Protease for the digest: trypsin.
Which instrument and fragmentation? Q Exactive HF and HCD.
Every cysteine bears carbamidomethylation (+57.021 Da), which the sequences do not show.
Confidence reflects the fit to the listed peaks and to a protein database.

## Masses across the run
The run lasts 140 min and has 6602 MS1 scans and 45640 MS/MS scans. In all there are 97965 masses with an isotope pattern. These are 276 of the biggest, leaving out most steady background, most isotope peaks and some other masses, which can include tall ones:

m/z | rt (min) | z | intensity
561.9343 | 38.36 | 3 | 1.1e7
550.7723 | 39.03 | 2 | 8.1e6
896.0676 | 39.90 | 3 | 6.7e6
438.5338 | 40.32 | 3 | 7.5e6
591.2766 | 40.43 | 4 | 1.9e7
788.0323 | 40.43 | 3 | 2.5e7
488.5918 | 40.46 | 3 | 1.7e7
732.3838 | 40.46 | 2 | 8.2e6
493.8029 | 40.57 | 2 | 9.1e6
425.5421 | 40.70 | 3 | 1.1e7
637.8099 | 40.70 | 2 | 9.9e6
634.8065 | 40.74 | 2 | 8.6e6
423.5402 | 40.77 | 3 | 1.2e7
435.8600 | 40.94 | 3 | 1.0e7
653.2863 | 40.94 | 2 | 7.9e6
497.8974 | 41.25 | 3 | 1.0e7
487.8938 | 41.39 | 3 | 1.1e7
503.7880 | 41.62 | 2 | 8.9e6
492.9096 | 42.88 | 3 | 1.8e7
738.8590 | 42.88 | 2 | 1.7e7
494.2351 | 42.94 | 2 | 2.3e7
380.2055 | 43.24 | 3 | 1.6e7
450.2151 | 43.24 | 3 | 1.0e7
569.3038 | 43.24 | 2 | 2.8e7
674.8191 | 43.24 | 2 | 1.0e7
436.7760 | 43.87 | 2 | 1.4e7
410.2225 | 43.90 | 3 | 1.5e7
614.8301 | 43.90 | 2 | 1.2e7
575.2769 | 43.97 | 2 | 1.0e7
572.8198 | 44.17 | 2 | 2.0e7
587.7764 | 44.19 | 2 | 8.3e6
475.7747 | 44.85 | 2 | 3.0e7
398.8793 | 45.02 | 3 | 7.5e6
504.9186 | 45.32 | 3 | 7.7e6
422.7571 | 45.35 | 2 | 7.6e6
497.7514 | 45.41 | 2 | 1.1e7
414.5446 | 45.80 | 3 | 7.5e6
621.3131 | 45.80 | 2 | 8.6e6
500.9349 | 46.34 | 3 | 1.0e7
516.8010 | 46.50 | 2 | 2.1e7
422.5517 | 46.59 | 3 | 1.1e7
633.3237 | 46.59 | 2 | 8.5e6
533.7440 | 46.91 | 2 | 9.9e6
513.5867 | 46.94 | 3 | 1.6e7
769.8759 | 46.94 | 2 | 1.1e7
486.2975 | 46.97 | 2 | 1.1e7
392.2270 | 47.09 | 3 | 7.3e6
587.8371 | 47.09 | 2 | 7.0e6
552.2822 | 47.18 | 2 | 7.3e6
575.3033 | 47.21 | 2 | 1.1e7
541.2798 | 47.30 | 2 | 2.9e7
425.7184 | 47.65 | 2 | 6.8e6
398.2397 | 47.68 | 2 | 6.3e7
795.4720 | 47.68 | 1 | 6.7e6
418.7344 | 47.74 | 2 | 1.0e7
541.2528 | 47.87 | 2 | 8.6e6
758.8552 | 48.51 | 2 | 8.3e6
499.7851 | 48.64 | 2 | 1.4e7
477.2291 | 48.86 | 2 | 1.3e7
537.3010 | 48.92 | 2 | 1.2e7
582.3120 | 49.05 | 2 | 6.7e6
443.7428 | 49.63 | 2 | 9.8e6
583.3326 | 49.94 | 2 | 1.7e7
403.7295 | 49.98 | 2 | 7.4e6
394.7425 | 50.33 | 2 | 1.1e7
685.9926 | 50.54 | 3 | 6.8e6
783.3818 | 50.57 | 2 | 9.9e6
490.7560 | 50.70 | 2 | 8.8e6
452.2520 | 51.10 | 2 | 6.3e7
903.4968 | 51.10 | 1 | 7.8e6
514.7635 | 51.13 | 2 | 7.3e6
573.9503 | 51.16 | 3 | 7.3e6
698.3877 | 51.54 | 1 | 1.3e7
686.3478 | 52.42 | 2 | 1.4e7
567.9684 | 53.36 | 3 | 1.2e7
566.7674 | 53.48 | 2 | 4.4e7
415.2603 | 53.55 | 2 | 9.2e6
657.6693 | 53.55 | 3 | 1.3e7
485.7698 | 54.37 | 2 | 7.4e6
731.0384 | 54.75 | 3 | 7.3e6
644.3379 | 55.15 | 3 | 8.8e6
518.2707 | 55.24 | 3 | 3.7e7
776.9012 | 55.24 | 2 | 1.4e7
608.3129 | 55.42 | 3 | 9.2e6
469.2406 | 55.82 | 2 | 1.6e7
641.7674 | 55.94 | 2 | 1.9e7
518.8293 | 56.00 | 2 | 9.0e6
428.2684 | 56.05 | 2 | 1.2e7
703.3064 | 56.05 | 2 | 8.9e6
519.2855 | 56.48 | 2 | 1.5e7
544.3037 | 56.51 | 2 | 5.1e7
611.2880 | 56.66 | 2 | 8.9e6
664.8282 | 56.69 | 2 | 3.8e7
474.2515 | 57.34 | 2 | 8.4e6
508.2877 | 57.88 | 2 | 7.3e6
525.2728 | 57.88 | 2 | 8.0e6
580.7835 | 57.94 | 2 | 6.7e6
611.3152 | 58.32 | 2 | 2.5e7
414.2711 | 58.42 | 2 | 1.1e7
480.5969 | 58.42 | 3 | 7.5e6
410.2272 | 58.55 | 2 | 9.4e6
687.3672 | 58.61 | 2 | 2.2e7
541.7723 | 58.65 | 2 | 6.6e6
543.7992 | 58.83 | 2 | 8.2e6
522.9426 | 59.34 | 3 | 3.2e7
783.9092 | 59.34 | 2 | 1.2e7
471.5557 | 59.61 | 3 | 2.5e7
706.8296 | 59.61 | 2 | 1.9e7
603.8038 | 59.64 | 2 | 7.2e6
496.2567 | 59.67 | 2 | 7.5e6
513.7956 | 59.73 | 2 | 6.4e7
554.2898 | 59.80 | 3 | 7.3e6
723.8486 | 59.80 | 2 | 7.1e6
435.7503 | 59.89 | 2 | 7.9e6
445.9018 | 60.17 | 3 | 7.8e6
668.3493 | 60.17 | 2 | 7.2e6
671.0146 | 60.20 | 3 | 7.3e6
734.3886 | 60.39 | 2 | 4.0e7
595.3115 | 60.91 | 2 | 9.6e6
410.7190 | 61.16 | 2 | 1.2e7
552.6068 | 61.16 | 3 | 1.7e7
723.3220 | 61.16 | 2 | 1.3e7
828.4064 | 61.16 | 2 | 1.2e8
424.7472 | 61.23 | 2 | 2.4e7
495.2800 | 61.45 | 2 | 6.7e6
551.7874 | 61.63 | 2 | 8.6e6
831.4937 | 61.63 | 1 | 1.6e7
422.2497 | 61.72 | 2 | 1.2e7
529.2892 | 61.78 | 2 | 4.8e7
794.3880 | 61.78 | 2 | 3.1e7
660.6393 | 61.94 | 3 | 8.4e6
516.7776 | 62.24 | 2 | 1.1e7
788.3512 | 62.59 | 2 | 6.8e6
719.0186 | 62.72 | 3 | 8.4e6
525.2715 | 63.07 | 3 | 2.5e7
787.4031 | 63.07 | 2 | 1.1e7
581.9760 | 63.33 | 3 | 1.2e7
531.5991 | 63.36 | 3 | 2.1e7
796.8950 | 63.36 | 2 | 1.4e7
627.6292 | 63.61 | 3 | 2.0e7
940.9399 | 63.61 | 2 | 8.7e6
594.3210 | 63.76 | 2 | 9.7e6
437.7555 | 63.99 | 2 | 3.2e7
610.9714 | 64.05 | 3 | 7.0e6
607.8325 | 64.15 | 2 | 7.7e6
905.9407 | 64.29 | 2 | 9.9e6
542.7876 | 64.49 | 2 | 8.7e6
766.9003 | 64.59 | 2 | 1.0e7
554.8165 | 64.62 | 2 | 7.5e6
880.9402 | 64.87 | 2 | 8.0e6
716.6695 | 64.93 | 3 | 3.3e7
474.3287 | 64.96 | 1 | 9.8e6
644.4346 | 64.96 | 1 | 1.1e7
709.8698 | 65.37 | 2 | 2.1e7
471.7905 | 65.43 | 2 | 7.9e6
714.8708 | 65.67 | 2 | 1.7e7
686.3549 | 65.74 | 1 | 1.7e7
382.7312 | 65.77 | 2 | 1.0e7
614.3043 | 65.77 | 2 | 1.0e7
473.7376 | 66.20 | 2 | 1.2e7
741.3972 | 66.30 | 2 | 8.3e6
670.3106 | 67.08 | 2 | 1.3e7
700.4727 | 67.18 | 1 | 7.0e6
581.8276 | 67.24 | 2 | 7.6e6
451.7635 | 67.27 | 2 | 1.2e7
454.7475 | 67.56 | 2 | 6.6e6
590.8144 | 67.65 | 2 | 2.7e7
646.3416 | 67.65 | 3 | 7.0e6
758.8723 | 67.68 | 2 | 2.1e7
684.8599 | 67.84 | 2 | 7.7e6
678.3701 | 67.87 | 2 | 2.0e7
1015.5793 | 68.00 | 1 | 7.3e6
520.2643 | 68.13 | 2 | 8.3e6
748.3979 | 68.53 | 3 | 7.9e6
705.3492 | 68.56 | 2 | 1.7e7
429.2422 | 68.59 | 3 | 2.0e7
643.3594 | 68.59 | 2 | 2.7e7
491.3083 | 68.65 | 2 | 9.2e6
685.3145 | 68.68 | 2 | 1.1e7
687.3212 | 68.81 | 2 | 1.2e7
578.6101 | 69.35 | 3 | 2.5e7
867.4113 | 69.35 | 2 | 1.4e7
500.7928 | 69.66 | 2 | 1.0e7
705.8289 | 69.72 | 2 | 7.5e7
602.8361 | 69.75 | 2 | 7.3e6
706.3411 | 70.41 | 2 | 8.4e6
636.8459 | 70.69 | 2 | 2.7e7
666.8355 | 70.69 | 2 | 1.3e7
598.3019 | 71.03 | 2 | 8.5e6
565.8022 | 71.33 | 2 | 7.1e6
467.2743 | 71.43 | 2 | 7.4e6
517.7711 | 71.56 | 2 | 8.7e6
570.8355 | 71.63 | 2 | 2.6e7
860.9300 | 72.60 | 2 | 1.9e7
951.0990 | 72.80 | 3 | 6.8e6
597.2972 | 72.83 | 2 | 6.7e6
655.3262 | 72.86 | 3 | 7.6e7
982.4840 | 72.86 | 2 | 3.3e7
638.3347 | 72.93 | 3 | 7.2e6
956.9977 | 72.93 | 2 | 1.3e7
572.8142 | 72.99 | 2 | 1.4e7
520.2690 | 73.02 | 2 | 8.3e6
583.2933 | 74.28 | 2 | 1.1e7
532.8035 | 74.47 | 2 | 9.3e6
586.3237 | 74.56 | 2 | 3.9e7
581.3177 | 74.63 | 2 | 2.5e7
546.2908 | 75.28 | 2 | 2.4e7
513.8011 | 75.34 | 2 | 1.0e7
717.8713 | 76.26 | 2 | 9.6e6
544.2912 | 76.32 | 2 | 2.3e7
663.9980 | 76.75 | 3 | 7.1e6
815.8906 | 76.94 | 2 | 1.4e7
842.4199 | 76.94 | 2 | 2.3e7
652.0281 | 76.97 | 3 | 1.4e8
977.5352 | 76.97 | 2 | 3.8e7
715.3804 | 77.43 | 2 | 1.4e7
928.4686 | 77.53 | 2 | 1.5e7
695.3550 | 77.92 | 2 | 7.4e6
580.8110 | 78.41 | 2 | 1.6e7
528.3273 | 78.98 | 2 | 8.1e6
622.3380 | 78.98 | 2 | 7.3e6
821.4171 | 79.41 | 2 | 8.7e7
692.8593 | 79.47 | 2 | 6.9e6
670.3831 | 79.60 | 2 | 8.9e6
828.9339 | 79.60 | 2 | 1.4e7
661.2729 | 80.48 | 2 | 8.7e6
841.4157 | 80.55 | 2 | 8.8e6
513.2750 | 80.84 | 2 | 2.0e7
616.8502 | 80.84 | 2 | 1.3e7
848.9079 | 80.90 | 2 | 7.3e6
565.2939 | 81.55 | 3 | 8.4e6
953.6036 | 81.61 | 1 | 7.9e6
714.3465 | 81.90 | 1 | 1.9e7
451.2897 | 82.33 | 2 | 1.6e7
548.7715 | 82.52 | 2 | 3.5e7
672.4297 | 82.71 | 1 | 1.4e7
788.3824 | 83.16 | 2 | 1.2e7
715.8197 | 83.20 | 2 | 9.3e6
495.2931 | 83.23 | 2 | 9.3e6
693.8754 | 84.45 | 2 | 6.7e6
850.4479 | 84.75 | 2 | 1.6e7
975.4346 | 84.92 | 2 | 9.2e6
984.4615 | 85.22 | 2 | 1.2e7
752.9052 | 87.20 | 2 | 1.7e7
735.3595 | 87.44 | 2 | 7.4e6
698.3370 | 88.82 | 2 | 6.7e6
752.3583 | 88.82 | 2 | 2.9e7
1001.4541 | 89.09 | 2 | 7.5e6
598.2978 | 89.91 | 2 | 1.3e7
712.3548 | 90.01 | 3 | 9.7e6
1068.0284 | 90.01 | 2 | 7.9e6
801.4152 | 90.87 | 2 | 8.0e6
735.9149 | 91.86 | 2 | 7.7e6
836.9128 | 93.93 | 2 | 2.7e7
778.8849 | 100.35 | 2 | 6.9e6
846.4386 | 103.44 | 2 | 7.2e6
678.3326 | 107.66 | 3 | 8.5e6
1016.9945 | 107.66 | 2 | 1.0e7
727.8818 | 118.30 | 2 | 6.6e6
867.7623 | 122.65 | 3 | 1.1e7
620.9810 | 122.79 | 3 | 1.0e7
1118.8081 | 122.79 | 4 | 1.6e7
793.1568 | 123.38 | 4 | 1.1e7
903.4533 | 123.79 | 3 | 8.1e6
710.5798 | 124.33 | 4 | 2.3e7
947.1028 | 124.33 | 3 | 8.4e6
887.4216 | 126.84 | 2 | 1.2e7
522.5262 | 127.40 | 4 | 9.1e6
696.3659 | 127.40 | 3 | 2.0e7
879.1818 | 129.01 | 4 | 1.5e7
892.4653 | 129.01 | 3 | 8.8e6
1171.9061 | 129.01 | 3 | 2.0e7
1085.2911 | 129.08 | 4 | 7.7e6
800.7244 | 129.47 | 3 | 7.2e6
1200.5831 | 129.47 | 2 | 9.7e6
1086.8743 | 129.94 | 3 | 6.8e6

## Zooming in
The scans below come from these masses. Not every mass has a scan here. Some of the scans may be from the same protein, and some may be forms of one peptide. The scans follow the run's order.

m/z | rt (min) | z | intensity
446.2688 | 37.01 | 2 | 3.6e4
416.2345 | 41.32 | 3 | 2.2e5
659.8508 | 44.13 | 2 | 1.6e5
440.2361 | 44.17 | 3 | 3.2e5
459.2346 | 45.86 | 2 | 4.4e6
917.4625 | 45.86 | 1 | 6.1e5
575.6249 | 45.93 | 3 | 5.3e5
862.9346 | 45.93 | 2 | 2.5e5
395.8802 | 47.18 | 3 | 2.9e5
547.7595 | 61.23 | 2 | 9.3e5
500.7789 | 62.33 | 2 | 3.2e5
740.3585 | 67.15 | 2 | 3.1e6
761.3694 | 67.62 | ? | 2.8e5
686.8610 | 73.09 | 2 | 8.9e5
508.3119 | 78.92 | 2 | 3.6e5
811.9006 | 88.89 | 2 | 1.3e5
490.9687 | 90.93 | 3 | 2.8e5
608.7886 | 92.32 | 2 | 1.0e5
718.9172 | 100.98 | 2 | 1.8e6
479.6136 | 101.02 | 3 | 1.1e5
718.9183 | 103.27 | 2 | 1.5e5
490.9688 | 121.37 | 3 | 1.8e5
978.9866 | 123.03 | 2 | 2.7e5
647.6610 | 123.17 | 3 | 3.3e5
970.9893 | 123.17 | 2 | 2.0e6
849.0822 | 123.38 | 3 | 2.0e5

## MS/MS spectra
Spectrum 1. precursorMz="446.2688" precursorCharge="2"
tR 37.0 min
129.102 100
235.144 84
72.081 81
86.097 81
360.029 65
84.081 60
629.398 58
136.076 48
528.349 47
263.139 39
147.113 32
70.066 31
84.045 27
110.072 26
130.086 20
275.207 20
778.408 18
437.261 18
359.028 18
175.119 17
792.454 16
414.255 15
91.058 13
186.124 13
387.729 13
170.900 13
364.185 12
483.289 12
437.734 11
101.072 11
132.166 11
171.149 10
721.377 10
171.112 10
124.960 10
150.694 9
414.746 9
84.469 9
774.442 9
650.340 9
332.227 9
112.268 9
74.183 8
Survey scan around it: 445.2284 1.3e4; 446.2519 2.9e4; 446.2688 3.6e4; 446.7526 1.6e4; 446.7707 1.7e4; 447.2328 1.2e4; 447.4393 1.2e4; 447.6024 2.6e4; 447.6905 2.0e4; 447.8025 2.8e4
Peak identities: y1 = 147.113 | y2 = 275.207 | y3 = 332.227 | y5 = 528.349 | y6 = 629.398 | y7 = 792.454 | b2 = 263.139 | b3 = 364.185 | y1-H2O = 129.102 | y1-NH3 = 130.086 | y7-H2O = 774.442 | y7-H2O²⁺ = 387.729 | a2 = 235.144 | precursor-H2O²⁺ = 437.261 | int GK = 186.124 | imm. P = 70.066 | imm. V = 72.081 | imm. K-NH3 = 84.081 | imm. Y = 136.076
Putative IDs:
- VYTPVGKK (fairly confident, 90%)

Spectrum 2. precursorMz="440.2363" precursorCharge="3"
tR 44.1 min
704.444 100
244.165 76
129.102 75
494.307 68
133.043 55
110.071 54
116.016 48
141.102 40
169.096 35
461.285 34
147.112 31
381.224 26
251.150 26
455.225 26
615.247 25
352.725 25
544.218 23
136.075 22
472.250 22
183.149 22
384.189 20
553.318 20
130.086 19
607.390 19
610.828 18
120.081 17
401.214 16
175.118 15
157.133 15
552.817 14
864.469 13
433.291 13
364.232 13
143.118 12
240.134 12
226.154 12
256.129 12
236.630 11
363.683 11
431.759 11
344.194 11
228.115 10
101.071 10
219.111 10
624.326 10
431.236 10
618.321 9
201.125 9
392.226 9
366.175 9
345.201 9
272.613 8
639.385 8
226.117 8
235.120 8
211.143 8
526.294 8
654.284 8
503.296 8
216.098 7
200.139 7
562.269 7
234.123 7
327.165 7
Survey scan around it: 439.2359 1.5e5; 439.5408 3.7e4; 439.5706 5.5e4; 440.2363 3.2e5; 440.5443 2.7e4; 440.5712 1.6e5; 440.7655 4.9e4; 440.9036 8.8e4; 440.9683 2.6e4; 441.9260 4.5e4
Peak identities: y1 = 147.112 | y2 = 244.165 | y3 = 381.224 | y4 = 494.307 | y5 = 607.390 | y6 = 704.444 | y6²⁺ = 352.725 | y7 = 864.469 | y11²⁺ = 624.326 | b2 = 169.096 | b3 = 240.134 | b4 = 327.165 | b5 = 455.225 | b6 = 615.247 | y1-H2O = 129.102 | y1-NH3 = 130.086 | y2-H2O = 226.154 | a2 = 141.102 | int PI-CO = 183.149 | int PI = 211.143 | int SQ = 216.098 | int HP = 235.120 | int IH = 251.150 | int PAS = 256.129 | int IIH = 364.232 | int PASQ = 384.189 | int PIIH = 461.285 | int PASQC = 544.218 | imm. Q = 101.071 | imm. H = 110.071 | imm. C(cam) = 133.043
Putative IDs:
- APASQCPIIHPK (confident, 99%)

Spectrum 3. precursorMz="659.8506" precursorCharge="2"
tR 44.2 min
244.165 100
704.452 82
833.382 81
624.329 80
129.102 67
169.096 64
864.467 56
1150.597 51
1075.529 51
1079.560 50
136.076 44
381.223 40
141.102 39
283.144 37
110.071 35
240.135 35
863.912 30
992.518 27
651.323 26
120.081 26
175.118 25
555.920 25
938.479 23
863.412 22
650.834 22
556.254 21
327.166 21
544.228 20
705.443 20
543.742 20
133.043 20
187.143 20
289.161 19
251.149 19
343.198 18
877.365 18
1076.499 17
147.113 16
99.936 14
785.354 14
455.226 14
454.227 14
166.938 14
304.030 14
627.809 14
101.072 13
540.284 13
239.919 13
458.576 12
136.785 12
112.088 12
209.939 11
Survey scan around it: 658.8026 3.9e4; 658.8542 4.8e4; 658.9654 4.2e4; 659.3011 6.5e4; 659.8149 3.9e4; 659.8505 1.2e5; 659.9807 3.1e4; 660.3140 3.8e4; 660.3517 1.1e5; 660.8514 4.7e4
The same neutral mass as scan 2, in a different charge state and at about the same time. Recurring here: that scan's b4, b5, y1, y2, y3, y6, y7 and y11²⁺.
Peak identities: y1 = 147.113 | y2 = 244.165 | y3 = 381.223 | y6 = 704.452 | y7 = 864.467 | y8 = 992.518 | y9 = 1079.560 | y9²⁺ = 540.284 | y10 = 1150.597 | y11²⁺ = 624.329 | b2 = 169.096 | b3 = 240.135 | b4 = 327.166 | b5 = 455.226 | b9 = 938.479 | b10 = 1075.529 | y1-H2O = 129.102 | a2 = 141.102 | precursor-H2O²⁺ = 650.834 | int IH = 251.149 | imm. Q = 101.072 | imm. H = 110.071 | imm. C(cam) = 133.043
Putative IDs:
- APASQCPIIHPK (confident, 99%)

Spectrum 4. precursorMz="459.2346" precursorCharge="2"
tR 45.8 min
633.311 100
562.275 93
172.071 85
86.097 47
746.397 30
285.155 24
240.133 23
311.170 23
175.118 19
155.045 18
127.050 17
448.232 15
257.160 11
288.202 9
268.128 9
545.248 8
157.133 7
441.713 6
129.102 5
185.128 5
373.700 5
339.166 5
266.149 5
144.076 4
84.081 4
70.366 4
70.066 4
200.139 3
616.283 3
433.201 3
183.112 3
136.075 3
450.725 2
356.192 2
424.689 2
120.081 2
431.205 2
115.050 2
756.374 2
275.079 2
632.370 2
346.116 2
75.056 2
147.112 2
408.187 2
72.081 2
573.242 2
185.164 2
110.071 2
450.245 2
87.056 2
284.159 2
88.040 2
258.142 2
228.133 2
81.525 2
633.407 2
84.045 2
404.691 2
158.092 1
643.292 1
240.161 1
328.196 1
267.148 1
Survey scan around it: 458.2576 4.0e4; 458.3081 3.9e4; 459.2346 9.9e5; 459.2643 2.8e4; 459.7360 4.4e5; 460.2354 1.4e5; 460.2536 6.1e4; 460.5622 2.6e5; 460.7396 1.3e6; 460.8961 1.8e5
Peak identities: y1 = 175.118 | y2 = 288.202 | y3 = 448.232 | y4 = 562.275 | y5 = 633.311 | y6 = 746.397 | y6²⁺ = 373.700 | b2 = 172.071 | b3 = 285.155 | b4 = 356.192 | y1-NH3 = 158.092 | y3-NH3 = 431.205 | y4-NH3 = 545.248 | y5-NH3 = 616.283 | b2-NH3 = 155.045 | b3-H2O = 267.148 | b3-NH3 = 268.128 | b4-NH3 = 339.166 | a2 = 144.076 | a3 = 257.160 | a4 = 328.196 | int LA-CO = 157.133 | int LA = 185.128 | int NL-CO = 200.139 | int NL = 228.133 | int NC = 275.079 | int ANC = 346.116 | imm. L/I = 86.097 | imm. N = 87.056
Putative IDs:
- GNLANCLR (confident, 99%)

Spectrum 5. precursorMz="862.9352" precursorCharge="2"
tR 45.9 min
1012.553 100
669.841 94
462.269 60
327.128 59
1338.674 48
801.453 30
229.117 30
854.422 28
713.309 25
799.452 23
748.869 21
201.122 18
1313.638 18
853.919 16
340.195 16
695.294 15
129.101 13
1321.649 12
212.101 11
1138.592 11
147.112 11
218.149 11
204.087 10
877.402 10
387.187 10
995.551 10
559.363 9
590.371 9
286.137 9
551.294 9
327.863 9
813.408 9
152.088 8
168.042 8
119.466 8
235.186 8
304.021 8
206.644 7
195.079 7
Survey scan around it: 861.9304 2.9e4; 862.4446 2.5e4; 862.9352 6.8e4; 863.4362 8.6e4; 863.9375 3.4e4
Peak identities: y1 = 147.112 | y2 = 218.149 | y4 = 462.269 | y5 = 590.371 | y7 = 801.453 | y9 = 1012.553 | y12 = 1338.674 | y12²⁺ = 669.841 | y14²⁺ = 748.869 | b2 = 229.117 | b3 = 286.137 | b4 = 387.187 | b7 = 713.309 | y1-H2O = 129.101 | y12-NH3 = 1321.649 | b7-H2O = 695.294 | a2 = 201.122 | precursor-H2O²⁺ = 853.919 | precursor-NH3²⁺ = 854.422 | int PN = 212.101 | int PND = 327.128 | int PNK = 340.195 | int PNPNK = 551.294
Putative IDs:
- VEGTPNDPNPNKPFAK (confident, 99%)

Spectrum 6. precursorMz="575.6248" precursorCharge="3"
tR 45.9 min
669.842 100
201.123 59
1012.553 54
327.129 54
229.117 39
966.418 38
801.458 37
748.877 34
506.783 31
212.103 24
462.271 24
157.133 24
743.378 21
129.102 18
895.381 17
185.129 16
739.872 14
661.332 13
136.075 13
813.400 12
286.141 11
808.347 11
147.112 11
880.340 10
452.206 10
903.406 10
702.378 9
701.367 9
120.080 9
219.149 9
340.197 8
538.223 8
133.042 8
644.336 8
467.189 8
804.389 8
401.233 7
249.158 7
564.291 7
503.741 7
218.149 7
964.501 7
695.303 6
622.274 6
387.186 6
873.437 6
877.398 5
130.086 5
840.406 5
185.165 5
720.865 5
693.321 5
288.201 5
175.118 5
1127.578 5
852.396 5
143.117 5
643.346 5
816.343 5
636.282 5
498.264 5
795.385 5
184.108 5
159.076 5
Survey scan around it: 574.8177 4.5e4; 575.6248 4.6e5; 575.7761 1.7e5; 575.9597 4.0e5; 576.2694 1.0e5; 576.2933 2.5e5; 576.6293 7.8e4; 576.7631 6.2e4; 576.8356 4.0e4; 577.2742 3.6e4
Same neutral mass as scan 5, in a different charge state and at about the same time. The peaks in common include scan 5's b4, y1, y2, y4, y7, y9, y12²⁺ and y14²⁺.
Peak identities: y1 = 147.112 | y2 = 218.149 | y4 = 462.271 | y7 = 801.458 | y7²⁺ = 401.233 | y9 = 1012.553 | y9²⁺ = 506.783 | y10 = 1127.578 | y10²⁺ = 564.291 | y12²⁺ = 669.842 | y14²⁺ = 748.877 | y15²⁺ = 813.400 | b2 = 229.117 | b3 = 286.141 | b4 = 387.186 | y1-H2O = 129.102 | y1-NH3 = 130.086 | y9-NH3²⁺ = 498.264 | y12-NH3²⁺ = 661.332 | y14-H2O²⁺ = 739.872 | y15-H2O²⁺ = 804.389 | b7-H2O = 695.303 | a2 = 201.123 | int GT = 159.076 | int PN-CO = 184.108 | int PN = 212.103 | int PND = 327.129 | int PNK = 340.197 | int PNDPN = 538.223 | imm. F = 120.080
Putative IDs:
- VEGTPNDPNPNKPFAK (confident, 99%)
Probable co-eluting peptide: AIASDAADGMTK, 2+, precursor 575.77. Ions: b2 = 185.129 | y7 = 693.321 | y8 = 808.347 | y9 = 895.381 | y10 = 966.418

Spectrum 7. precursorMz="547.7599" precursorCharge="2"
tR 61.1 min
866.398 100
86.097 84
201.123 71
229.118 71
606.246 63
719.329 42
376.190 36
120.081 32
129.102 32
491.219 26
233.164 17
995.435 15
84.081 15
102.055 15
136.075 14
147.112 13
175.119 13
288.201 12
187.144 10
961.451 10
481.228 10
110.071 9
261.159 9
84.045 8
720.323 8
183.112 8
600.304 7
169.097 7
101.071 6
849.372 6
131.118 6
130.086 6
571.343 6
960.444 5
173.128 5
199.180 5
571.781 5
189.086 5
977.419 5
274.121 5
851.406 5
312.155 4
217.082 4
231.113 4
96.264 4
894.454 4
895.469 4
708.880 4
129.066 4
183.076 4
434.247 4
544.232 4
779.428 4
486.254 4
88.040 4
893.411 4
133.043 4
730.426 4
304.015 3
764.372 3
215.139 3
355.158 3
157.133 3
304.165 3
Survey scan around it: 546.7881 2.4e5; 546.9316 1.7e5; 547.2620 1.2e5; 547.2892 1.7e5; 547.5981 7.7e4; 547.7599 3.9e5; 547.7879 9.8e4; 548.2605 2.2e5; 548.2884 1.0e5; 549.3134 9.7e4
Peak identities: y1 = 175.119 | y4 = 491.219 | y5 = 606.246 | y7 = 866.398 | y8 = 995.435 | b2 = 229.118 | b3 = 376.190 | b6 = 719.329 | y7-NH3 = 849.372 | y8-H2O = 977.419 | a2 = 201.123 | int FL-CO = 233.164 | int FL = 261.159 | imm. E-H2O = 84.045 | imm. L/I = 86.097 | imm. D = 88.040 | imm. E = 102.055 | imm. F = 120.081
Putative IDs:
- VEFLDDSNR (confident, 99%)

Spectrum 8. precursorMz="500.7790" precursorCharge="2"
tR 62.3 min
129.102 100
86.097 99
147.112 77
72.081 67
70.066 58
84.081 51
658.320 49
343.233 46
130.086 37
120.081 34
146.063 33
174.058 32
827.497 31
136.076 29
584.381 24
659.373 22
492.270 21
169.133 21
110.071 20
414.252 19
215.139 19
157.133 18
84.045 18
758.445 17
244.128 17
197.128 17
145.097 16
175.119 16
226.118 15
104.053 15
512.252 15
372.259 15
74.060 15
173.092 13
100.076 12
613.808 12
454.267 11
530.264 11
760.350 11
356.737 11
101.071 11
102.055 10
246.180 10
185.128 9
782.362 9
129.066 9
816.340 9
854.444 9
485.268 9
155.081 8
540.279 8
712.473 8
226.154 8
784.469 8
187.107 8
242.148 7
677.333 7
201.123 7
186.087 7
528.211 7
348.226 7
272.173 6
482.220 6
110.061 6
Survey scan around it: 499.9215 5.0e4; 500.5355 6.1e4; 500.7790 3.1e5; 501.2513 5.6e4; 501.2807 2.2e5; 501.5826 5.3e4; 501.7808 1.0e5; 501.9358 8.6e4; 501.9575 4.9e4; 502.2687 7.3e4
Peak identities: y1 = 147.112 | y2 = 246.180 | y3 = 343.233 | y5 = 584.381 | y6 = 712.473 | y6²⁺ = 356.737 | y7 = 827.497 | y7²⁺ = 414.252 | b1 = 174.058 | b4 = 530.264 | b5 = 658.320 | b7 = 854.444 | y1-H2O = 129.102 | y1-NH3 = 130.086 | y4-NH3 = 454.267 | y6-NH3²⁺ = 348.226 | b4-H2O = 512.252 | a1 = 146.063 | precursor-NH3²⁺ = 492.270 | int PV-CO = 169.133 | int PV = 197.128 | int QP = 226.118 | int LQ = 242.148 | int DK = 244.128 | int DKLQ = 485.268 | imm. P = 70.066 | imm. V = 72.081 | imm. Q-NH3 = 84.045 | imm. K-NH3 = 84.081 | imm. L/I = 86.097 | imm. Q = 101.071 | imm. M = 104.053
Putative IDs:
- [Acetyl]-MDKLQPVK (confident, 99%)

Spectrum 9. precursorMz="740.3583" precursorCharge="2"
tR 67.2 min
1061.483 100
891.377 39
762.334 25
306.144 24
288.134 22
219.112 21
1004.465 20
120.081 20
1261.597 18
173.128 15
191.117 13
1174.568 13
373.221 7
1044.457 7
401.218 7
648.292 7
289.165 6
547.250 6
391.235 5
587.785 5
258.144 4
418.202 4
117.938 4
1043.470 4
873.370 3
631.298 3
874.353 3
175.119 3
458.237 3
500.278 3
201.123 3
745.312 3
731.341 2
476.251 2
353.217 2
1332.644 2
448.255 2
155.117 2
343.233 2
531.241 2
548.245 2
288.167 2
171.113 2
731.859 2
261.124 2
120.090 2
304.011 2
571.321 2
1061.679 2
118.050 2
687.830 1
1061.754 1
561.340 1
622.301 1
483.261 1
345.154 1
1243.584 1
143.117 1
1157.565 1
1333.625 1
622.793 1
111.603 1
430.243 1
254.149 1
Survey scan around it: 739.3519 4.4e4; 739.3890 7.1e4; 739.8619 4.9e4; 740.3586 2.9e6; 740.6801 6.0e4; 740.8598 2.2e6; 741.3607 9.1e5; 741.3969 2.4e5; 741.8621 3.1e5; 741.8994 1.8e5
Peak identities: -
Putative IDs: no peptide assigned

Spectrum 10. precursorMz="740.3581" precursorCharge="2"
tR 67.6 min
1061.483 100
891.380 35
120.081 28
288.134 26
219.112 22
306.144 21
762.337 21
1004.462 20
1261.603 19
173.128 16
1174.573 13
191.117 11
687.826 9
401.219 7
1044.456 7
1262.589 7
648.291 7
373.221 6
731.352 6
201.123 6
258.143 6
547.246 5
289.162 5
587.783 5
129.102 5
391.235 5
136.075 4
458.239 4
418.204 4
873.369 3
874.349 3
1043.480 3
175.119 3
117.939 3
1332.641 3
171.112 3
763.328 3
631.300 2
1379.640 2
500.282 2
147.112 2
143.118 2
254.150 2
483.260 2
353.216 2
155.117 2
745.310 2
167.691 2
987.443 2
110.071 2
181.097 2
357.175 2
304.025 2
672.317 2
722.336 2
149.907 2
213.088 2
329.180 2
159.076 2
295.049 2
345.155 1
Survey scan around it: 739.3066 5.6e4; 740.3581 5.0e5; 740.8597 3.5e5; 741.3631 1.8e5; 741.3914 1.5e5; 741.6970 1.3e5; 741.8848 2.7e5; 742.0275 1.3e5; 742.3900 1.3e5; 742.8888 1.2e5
Peak identities: -
Putative IDs: no reliable match

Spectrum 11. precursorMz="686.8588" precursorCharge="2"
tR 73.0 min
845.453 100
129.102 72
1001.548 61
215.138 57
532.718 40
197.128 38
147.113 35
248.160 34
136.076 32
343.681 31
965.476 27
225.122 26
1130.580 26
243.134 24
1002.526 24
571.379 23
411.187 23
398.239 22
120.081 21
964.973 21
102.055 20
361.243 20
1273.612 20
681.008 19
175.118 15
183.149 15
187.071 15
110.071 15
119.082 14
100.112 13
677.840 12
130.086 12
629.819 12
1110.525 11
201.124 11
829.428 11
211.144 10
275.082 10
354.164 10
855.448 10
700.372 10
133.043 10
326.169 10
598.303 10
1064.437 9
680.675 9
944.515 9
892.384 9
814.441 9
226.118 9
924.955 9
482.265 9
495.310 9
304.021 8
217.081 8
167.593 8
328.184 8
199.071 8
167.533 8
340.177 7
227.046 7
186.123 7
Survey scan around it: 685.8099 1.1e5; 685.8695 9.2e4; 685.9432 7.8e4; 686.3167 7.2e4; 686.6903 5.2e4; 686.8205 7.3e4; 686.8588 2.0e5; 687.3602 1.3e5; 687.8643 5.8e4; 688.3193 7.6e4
Peak identities: y1 = 147.113 | y2 = 248.160 | y3 = 361.243 | y5 = 571.379 | y7 = 845.453 | y8 = 944.515 | y9 = 1001.548 | y10 = 1130.580 | b2 = 243.134 | y1-H2O = 129.102 | y1-NH3 = 130.086 | b2-H2O = 225.122 | b3-H2O = 354.164 | b4-H2O = 411.187 | a1 = 102.055 | a2 = 215.138 | imm. C(cam) = 133.043
Putative IDs:
- ELEGVCNPIITK (confident, 98%)

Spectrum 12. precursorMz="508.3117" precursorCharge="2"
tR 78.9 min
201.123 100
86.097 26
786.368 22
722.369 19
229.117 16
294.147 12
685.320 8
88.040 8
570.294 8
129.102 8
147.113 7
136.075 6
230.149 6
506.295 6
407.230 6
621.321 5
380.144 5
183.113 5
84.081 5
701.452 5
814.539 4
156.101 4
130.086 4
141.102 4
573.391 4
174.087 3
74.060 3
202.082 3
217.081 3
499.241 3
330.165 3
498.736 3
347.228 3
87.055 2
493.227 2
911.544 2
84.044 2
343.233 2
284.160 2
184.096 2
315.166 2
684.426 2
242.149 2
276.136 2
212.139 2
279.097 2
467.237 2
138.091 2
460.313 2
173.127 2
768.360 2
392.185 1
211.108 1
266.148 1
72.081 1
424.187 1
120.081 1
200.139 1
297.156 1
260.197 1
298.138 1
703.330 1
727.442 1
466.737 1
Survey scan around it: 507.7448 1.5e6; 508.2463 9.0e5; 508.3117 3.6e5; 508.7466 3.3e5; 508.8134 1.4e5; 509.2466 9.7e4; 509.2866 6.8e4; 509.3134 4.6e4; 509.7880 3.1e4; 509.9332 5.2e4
Peak identities: y1 = 147.113 | y2 = 260.197 | y3 = 347.228 | y4 = 460.313 | y5 = 573.391 | y6 = 701.452 | y7 = 814.539 | b2 = 202.082 | b3 = 315.166 | y1-H2O = 129.102 | y1-NH3 = 130.086 | y6-NH3 = 684.426 | b3-H2O = 297.156 | b3-NH3 = 298.138 | a1 = 87.055 | a2 = 174.087 | imm. Q-NH3 = 84.044 | imm. K-NH3 = 84.081 | imm. L/I = 86.097
Putative IDs:
- NSLQILSIK (confident, 99%)

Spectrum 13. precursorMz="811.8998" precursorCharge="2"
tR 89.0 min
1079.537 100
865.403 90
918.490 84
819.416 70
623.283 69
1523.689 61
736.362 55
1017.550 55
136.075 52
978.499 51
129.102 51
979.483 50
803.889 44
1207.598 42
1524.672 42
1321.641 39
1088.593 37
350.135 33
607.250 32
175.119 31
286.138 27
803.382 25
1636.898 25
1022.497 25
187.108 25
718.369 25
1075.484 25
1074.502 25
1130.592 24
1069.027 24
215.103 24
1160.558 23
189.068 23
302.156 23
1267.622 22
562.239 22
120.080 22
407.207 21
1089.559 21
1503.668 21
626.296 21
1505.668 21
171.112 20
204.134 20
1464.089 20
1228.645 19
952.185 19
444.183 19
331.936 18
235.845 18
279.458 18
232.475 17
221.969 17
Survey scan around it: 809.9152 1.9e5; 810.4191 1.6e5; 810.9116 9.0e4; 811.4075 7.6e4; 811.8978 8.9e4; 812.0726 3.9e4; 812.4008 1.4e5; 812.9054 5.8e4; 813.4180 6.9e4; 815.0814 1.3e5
Peak identities: y1 = 175.119 | y3 = 407.207 | y5 = 623.283 | y6 = 736.362 | y7 = 865.403 | y8 = 978.499 | y9 = 1079.537 | y10 = 1207.598 | y11 = 1321.641 | b2 = 189.068 | b3 = 302.156 | precursor-NH3²⁺ = 803.382 | precursor-NH3²⁺ M+1 = 803.889
Putative IDs:
- MGLNQTLELSEMTR (confident, 99%)

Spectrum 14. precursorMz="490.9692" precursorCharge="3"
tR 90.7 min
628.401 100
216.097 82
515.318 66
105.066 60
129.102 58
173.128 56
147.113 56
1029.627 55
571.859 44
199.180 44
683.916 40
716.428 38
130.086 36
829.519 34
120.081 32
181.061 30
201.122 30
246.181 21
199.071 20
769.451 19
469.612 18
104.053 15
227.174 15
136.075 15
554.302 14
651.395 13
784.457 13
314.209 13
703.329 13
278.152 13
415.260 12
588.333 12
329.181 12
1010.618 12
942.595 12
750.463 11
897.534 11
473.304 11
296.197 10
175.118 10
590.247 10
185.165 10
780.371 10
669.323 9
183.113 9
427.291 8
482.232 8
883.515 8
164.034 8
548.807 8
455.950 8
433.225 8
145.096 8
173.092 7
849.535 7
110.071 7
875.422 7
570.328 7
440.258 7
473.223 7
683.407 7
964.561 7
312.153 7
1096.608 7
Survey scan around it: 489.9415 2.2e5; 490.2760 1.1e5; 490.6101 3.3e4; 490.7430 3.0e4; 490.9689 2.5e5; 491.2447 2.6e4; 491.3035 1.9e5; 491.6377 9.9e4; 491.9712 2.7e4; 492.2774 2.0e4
Peak identities: y1 = 147.113 | y2 = 246.181 | y4 = 473.304 | y8 = 829.519 | y8²⁺ = 415.260 | y9 = 942.595 | b2 = 201.122 | y1-H2O = 129.102 | y1-NH3 = 130.086 | b2-H2O = 183.113 | a2 = 173.128
Putative IDs:
- ISVEVLSVVAVQVK picked at isotope +1 (leaning, 75%)
- something else (doubtful, 25%)

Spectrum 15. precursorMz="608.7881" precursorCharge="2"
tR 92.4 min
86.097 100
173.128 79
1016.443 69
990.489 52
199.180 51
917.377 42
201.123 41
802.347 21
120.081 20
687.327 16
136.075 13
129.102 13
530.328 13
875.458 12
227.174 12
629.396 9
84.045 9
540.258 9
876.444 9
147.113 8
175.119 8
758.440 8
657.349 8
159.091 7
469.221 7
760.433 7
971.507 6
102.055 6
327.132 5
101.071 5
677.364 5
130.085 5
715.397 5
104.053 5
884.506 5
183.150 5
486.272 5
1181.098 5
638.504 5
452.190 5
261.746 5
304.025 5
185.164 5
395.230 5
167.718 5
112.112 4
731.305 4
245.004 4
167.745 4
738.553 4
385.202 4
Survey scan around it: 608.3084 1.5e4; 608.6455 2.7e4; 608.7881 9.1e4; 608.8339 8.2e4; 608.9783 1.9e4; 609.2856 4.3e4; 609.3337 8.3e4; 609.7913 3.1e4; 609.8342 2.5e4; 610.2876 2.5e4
Peak identities: y1 = 175.119 | y3 = 469.221 | y4 = 540.258 | y5 = 687.327 | y6 = 802.347 | y7 = 917.377 | y8 = 1016.443 | b2 = 201.123 | y3-NH3 = 452.190 | a2 = 173.128 | imm. L/I = 86.097 | imm. M = 104.053 | imm. F = 120.081 | imm. Y = 136.075
Putative IDs:
- SIVDDFAYMR (confident, 99%)
Probable co-eluting peptide: LIDDMVAQALK, 2+, precursor 608.83. Ions: y1 = 147.113 | b2 = 227.174 | y5 = 530.328 | y6 = 629.396 | y7 = 760.433 | y8 = 875.458 | y9 = 990.489

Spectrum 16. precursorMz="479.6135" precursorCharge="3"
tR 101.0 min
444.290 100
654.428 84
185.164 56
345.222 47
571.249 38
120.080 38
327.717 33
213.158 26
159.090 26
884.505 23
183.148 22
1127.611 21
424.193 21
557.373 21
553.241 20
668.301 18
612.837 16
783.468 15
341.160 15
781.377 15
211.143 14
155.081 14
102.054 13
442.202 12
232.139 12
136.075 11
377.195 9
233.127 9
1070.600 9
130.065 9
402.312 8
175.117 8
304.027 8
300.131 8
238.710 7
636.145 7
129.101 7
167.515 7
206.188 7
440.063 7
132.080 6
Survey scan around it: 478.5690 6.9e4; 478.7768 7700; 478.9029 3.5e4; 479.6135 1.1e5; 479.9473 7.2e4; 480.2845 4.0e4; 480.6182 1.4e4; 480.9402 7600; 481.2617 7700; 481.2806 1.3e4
Peak identities: y1 = 175.117 | y2 = 232.139 | y3 = 345.222 | y4 = 444.290 | y5 = 557.373 | y6 = 654.428 | y6²⁺ = 327.717 | y7 = 783.468 | y8 = 884.505 | y9 = 1070.600 | y10 = 1127.611 | y11²⁺ = 612.837 | b2 = 213.158 | a2 = 185.164 | int PG = 155.081 | int PI-CO = 183.148 | int PI = 211.143 | int PGW = 341.160 | int PGWTQ[Deamidated] = 571.249 | int PGWTQ[Deamidated]P = 668.301 | imm. W = 159.090
Putative IDs:
- LVPGWTQ[Deamidated]PIVIGR (confident, 99%)

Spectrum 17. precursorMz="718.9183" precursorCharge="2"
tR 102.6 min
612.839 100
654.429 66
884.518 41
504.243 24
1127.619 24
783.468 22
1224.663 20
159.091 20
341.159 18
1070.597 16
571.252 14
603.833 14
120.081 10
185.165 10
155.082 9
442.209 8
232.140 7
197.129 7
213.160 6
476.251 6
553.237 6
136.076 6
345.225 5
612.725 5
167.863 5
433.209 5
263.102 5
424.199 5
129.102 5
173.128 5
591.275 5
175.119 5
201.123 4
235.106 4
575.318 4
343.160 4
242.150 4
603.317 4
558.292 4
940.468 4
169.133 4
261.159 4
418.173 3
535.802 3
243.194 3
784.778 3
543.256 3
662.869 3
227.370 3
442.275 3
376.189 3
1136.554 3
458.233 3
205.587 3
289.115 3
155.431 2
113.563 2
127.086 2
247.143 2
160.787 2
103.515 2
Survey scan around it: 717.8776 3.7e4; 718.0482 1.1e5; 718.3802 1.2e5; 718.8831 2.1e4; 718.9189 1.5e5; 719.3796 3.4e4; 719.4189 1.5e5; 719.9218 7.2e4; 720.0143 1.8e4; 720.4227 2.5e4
Same neutral mass as scan 16, at another charge, but 2 min later. Recurring here: that scan's y2, y3, y6, y7, y8, y9, y10 and y11²⁺.
Peak identities: y1 = 175.119 | y2 = 232.140 | y3 = 345.225 | y6 = 654.429 | y7 = 783.468 | y8 = 884.518 | y9 = 1070.597 | y9²⁺ = 535.802 | y10 = 1127.619 | y11 = 1224.663 | y11²⁺ = 612.839 | b2 = 213.160 | y11-H2O²⁺ = 603.833 | a2 = 185.165 | int PG-CO = 127.086 | int PG = 155.082 | int VP-CO = 169.133 | int VP = 197.129 | int PGW = 341.159 | int PGWT = 442.209 | int PGWTQ[Deamidated] = 571.252 | imm. W = 159.091
Putative IDs:
- LVPGWTQ[Deamidated]PIVIGR (confident, 99%)

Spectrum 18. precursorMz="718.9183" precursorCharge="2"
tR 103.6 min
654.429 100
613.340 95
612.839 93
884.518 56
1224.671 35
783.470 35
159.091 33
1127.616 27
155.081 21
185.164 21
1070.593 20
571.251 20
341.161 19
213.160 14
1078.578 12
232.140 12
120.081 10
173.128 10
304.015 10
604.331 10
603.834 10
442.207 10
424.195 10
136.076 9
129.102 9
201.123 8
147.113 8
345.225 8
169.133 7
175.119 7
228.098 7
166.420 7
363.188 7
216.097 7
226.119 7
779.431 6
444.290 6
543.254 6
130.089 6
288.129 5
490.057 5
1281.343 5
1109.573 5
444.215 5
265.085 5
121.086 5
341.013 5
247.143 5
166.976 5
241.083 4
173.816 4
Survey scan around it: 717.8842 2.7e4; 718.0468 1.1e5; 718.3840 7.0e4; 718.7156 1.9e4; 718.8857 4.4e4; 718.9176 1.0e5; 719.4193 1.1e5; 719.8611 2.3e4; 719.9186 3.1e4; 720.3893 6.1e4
The same precursor as scan 17. Shared peaks include scan 17's y3, y6, y7, y8, y9, y10, y11 and y11²⁺.
Peak identities: y1 = 175.119 | y2 = 232.140 | y3 = 345.225 | y4 = 444.290 | y6 = 654.429 | y7 = 783.470 | y8 = 884.518 | y9 = 1070.593 | y10 = 1127.616 | y11 = 1224.671 | y11²⁺ = 612.839 | b2 = 213.160 | y11-H2O²⁺ = 603.834 | y11-NH3²⁺ = 604.331 | a2 = 185.164 | int PG = 155.081 | int PGW = 341.161 | int PGWT = 442.207 | int PGWTQ[Deamidated] = 571.251 | imm. W = 159.091 | y11²⁺ M+1 = 613.340
Putative IDs:
- LVPGWTQ[Deamidated]PIVIGR (confident, 99%)

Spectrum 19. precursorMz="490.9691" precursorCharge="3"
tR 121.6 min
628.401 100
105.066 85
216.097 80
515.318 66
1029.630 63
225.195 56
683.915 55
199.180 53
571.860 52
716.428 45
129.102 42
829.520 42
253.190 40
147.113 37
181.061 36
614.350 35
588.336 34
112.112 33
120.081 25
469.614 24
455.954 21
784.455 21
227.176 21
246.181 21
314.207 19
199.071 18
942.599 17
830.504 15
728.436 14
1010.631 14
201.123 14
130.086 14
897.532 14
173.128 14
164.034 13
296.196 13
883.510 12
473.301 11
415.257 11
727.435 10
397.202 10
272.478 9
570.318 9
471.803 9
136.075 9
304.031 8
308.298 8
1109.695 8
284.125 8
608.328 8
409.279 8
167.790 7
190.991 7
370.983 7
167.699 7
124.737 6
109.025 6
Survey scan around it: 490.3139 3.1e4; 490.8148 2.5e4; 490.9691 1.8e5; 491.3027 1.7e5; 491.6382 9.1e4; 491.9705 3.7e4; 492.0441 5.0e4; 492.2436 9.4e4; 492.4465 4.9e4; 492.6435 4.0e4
Peak identities: y1 = 147.113 | y2 = 246.181 | y4 = 473.301 | y8 = 829.520 | y8²⁺ = 415.257 | y9 = 942.599 | y9²⁺ = 471.803 | b2 = 201.123 | y1-H2O = 129.102 | y1-NH3 = 130.086 | a2 = 173.128
Putative IDs:
- ISVEVLSVVAVQVK picked at isotope +1 (leaning, 75%)
- something else (doubtful, 25%)

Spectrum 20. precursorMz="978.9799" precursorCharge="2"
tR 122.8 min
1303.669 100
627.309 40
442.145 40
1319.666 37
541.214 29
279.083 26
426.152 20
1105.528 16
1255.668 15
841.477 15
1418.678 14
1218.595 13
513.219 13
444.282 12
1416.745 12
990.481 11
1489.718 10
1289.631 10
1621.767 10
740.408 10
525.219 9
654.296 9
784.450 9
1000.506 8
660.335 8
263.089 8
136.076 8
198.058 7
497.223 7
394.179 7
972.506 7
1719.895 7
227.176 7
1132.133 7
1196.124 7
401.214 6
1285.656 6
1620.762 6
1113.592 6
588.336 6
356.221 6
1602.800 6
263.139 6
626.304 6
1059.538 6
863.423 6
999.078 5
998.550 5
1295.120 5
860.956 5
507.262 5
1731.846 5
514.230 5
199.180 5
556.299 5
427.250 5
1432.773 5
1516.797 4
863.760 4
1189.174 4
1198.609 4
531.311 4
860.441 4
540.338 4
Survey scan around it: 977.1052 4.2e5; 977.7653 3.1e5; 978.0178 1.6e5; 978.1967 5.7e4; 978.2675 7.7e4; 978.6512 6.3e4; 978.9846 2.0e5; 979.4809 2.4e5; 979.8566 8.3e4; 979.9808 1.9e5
Peak identities: y4 = 444.282 | y5 = 531.311 | y6 = 588.336 | y8 = 784.450 | y9 = 841.477 | y10 = 972.506 | y11 = 1059.538 | y13 = 1303.669 | y14 = 1416.745 | b2 = 279.083 | b3 = 442.145 | b4 = 541.214 | b5 = 654.296 | y4-NH3 = 427.250 | y13-H2O = 1285.656 | a4 = 513.219 | a5 = 626.304 | int YV = 263.139 | int MYV = 394.179 | int MYVI = 507.262 | imm. Y = 136.076
Putative IDs:
- M[Oxidation]MYVIPFSMGPVGSPLSK (tentative, 45%)
- MM[Oxidation]YVIPFSMGPVGSPLSK (tentative, 45%)
Same sequence; the site is what is uncertain.

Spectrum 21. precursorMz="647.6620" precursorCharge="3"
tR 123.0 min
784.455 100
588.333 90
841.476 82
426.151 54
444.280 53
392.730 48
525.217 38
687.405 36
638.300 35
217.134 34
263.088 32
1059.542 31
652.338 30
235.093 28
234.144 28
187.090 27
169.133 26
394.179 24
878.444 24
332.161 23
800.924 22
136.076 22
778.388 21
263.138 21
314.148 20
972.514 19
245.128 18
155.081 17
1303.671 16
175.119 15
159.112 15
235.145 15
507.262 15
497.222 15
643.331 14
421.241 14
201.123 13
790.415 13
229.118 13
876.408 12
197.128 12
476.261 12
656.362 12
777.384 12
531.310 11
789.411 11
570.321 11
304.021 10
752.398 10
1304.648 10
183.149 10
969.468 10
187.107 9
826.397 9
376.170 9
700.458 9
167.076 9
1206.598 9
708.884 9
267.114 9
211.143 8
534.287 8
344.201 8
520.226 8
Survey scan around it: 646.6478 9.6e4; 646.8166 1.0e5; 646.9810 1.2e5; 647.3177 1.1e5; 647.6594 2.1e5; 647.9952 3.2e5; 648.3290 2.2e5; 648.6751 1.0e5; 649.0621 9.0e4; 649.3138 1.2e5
Peak identities: y2 = 234.144 | y4 = 444.280 | y5 = 531.310 | y6 = 588.333 | y7 = 687.405 | y7²⁺ = 344.201 | y8 = 784.455 | y8²⁺ = 392.730 | y9 = 841.476 | y9²⁺ = 421.241 | y10 = 972.514 | y11 = 1059.542 | y12 = 1206.598 | y13 = 1303.671 | y13²⁺ = 652.338 | y14²⁺ = 708.884 | b2 = 263.088 | b3 = 426.151 | b4 = 525.217 | b5 = 638.300 | b8 = 969.468 | y6-H2O = 570.321 | y13-H2O²⁺ = 643.331 | a2 = 235.093 | a4 = 497.222 | int GP = 155.081 | int PV-CO = 169.133 | int IP-CO = 183.149 | int PV = 197.128 | int LS = 201.123 | int IP = 211.143 | int PF-CO = 217.134 | int YV-CO = 235.145 | int PF = 245.128 | int YV = 263.138 | int PFS-H2O = 314.148 | int PFS = 332.161 | int MYV = 394.179 | int MYVI = 507.262 | imm. Y = 136.076
Putative IDs:
- MMYVIPFSMGPVGSPLSK (confident, 99%)

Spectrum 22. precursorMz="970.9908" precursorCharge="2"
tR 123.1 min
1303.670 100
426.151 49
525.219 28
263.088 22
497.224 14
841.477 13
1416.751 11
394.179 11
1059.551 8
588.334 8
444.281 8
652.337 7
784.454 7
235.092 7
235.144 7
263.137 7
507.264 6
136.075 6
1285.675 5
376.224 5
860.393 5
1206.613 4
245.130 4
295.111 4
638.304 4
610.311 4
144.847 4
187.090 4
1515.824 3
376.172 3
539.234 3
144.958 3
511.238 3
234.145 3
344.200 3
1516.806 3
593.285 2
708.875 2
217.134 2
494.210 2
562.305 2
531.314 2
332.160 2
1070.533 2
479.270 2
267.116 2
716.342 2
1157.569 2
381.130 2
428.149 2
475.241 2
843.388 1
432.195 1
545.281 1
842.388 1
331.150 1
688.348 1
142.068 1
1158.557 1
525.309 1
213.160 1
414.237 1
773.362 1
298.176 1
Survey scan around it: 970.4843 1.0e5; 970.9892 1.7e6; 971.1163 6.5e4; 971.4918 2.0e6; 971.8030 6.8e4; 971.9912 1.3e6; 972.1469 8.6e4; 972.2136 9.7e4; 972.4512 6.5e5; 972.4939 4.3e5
Same neutral mass as scan 21, in a different charge state and at about the same time. Shared peaks include that scan's y6, y8, y9, y11, y12, y13, y13²⁺ and y14²⁺.
Peak identities: y2 = 234.145 | y4 = 444.281 | y5 = 531.314 | y6 = 588.334 | y8 = 784.454 | y9 = 841.477 | y11 = 1059.551 | y12 = 1206.613 | y13 = 1303.670 | y13²⁺ = 652.337 | y14 = 1416.751 | y14²⁺ = 708.875 | y15 = 1515.824 | b2 = 263.088 | b3 = 426.151 | b4 = 525.219 | b5 = 638.304 | a2 = 235.092 | a4 = 497.224 | a5 = 610.311 | int VI = 213.160 | int PF-CO = 217.134 | int YV-CO = 235.144 | int PF = 245.130 | int YV = 263.137 | int MY-CO = 267.116 | int MY = 295.111 | int SPL = 298.176 | int PFS = 332.160 | int YVI = 376.224 | int MYV = 394.179 | int MYVI = 507.264 | imm. Y = 136.075
Putative IDs:
- MMYVIPFSMGPVGSPLSK (confident, 99%)

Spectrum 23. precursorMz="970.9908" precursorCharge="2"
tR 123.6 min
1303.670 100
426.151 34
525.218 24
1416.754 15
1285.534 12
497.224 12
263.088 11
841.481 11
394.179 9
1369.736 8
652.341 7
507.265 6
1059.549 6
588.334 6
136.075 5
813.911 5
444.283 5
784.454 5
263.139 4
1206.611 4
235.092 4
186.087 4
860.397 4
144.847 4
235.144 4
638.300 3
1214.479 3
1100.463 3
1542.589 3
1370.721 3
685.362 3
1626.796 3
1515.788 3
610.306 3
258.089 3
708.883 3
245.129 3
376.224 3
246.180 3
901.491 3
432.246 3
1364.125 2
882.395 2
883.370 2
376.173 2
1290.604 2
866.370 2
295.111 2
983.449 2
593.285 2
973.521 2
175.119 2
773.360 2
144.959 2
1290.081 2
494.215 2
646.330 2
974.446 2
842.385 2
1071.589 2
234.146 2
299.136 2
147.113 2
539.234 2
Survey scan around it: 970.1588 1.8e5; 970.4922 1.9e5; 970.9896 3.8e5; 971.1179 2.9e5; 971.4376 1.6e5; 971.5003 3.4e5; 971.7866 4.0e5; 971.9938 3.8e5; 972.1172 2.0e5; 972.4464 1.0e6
The same precursor as scan 22 and at about the same time. Recurring here: that scan's y8, y9, y11, y12, y13, y13²⁺, y14 and y14²⁺.
Peak identities: y1 = 147.113 | y2 = 234.146 | y4 = 444.283 | y6 = 588.334 | y8 = 784.454 | y9 = 841.481 | y11 = 1059.549 | y12 = 1206.611 | y13 = 1303.670 | y13²⁺ = 652.341 | y14 = 1416.754 | y14²⁺ = 708.883 | b2 = 263.088 | b3 = 426.151 | b4 = 525.218 | b5 = 638.300 | a2 = 235.092 | a4 = 497.224 | a5 = 610.306 | int YV-CO = 235.144 | int PF = 245.129 | int YV = 263.139 | int MY = 295.111 | int YVI = 376.224 | int MYV = 394.179 | int MYVI = 507.265 | imm. Y = 136.075
Putative IDs:
- MMYVIPFSMGPVGSPLSK (confident, 99%)

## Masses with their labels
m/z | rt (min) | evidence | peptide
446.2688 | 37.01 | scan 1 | VYTPVGKK
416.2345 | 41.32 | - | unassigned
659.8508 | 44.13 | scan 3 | APASQCPIIHPK
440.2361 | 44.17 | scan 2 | APASQCPIIHPK
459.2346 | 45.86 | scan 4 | GNLANCLR
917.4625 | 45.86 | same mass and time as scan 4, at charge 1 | GNLANCLR
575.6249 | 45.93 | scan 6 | VEGTPNDPNPNKPFAK
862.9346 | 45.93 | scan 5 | VEGTPNDPNPNKPFAK
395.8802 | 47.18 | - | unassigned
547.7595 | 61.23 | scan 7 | VEFLDDSNR
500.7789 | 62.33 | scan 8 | [Acetyl]-MDKLQPVK
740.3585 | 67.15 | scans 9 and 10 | unassigned
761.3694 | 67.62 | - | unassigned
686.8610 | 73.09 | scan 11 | ELEGVCNPIITK
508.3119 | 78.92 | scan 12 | NSLQILSIK
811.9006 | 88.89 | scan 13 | MGLNQTLELSEMTR
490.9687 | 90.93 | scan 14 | ISVEVLSVVAVQVK picked at isotope +1 (uncertain)
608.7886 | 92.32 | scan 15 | SIVDDFAYMR
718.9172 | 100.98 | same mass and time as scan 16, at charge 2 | LVPGWTQ[Deamidated]PIVIGR
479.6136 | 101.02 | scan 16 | LVPGWTQ[Deamidated]PIVIGR
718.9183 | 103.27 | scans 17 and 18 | LVPGWTQ[Deamidated]PIVIGR
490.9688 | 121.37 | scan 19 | ISVEVLSVVAVQVK picked at isotope +1 (uncertain)
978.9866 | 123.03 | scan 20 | M[Oxidation]MYVIPFSMGPVGSPLSK (site uncertain)
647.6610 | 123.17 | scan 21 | MMYVIPFSMGPVGSPLSK
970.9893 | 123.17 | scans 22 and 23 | MMYVIPFSMGPVGSPLSK
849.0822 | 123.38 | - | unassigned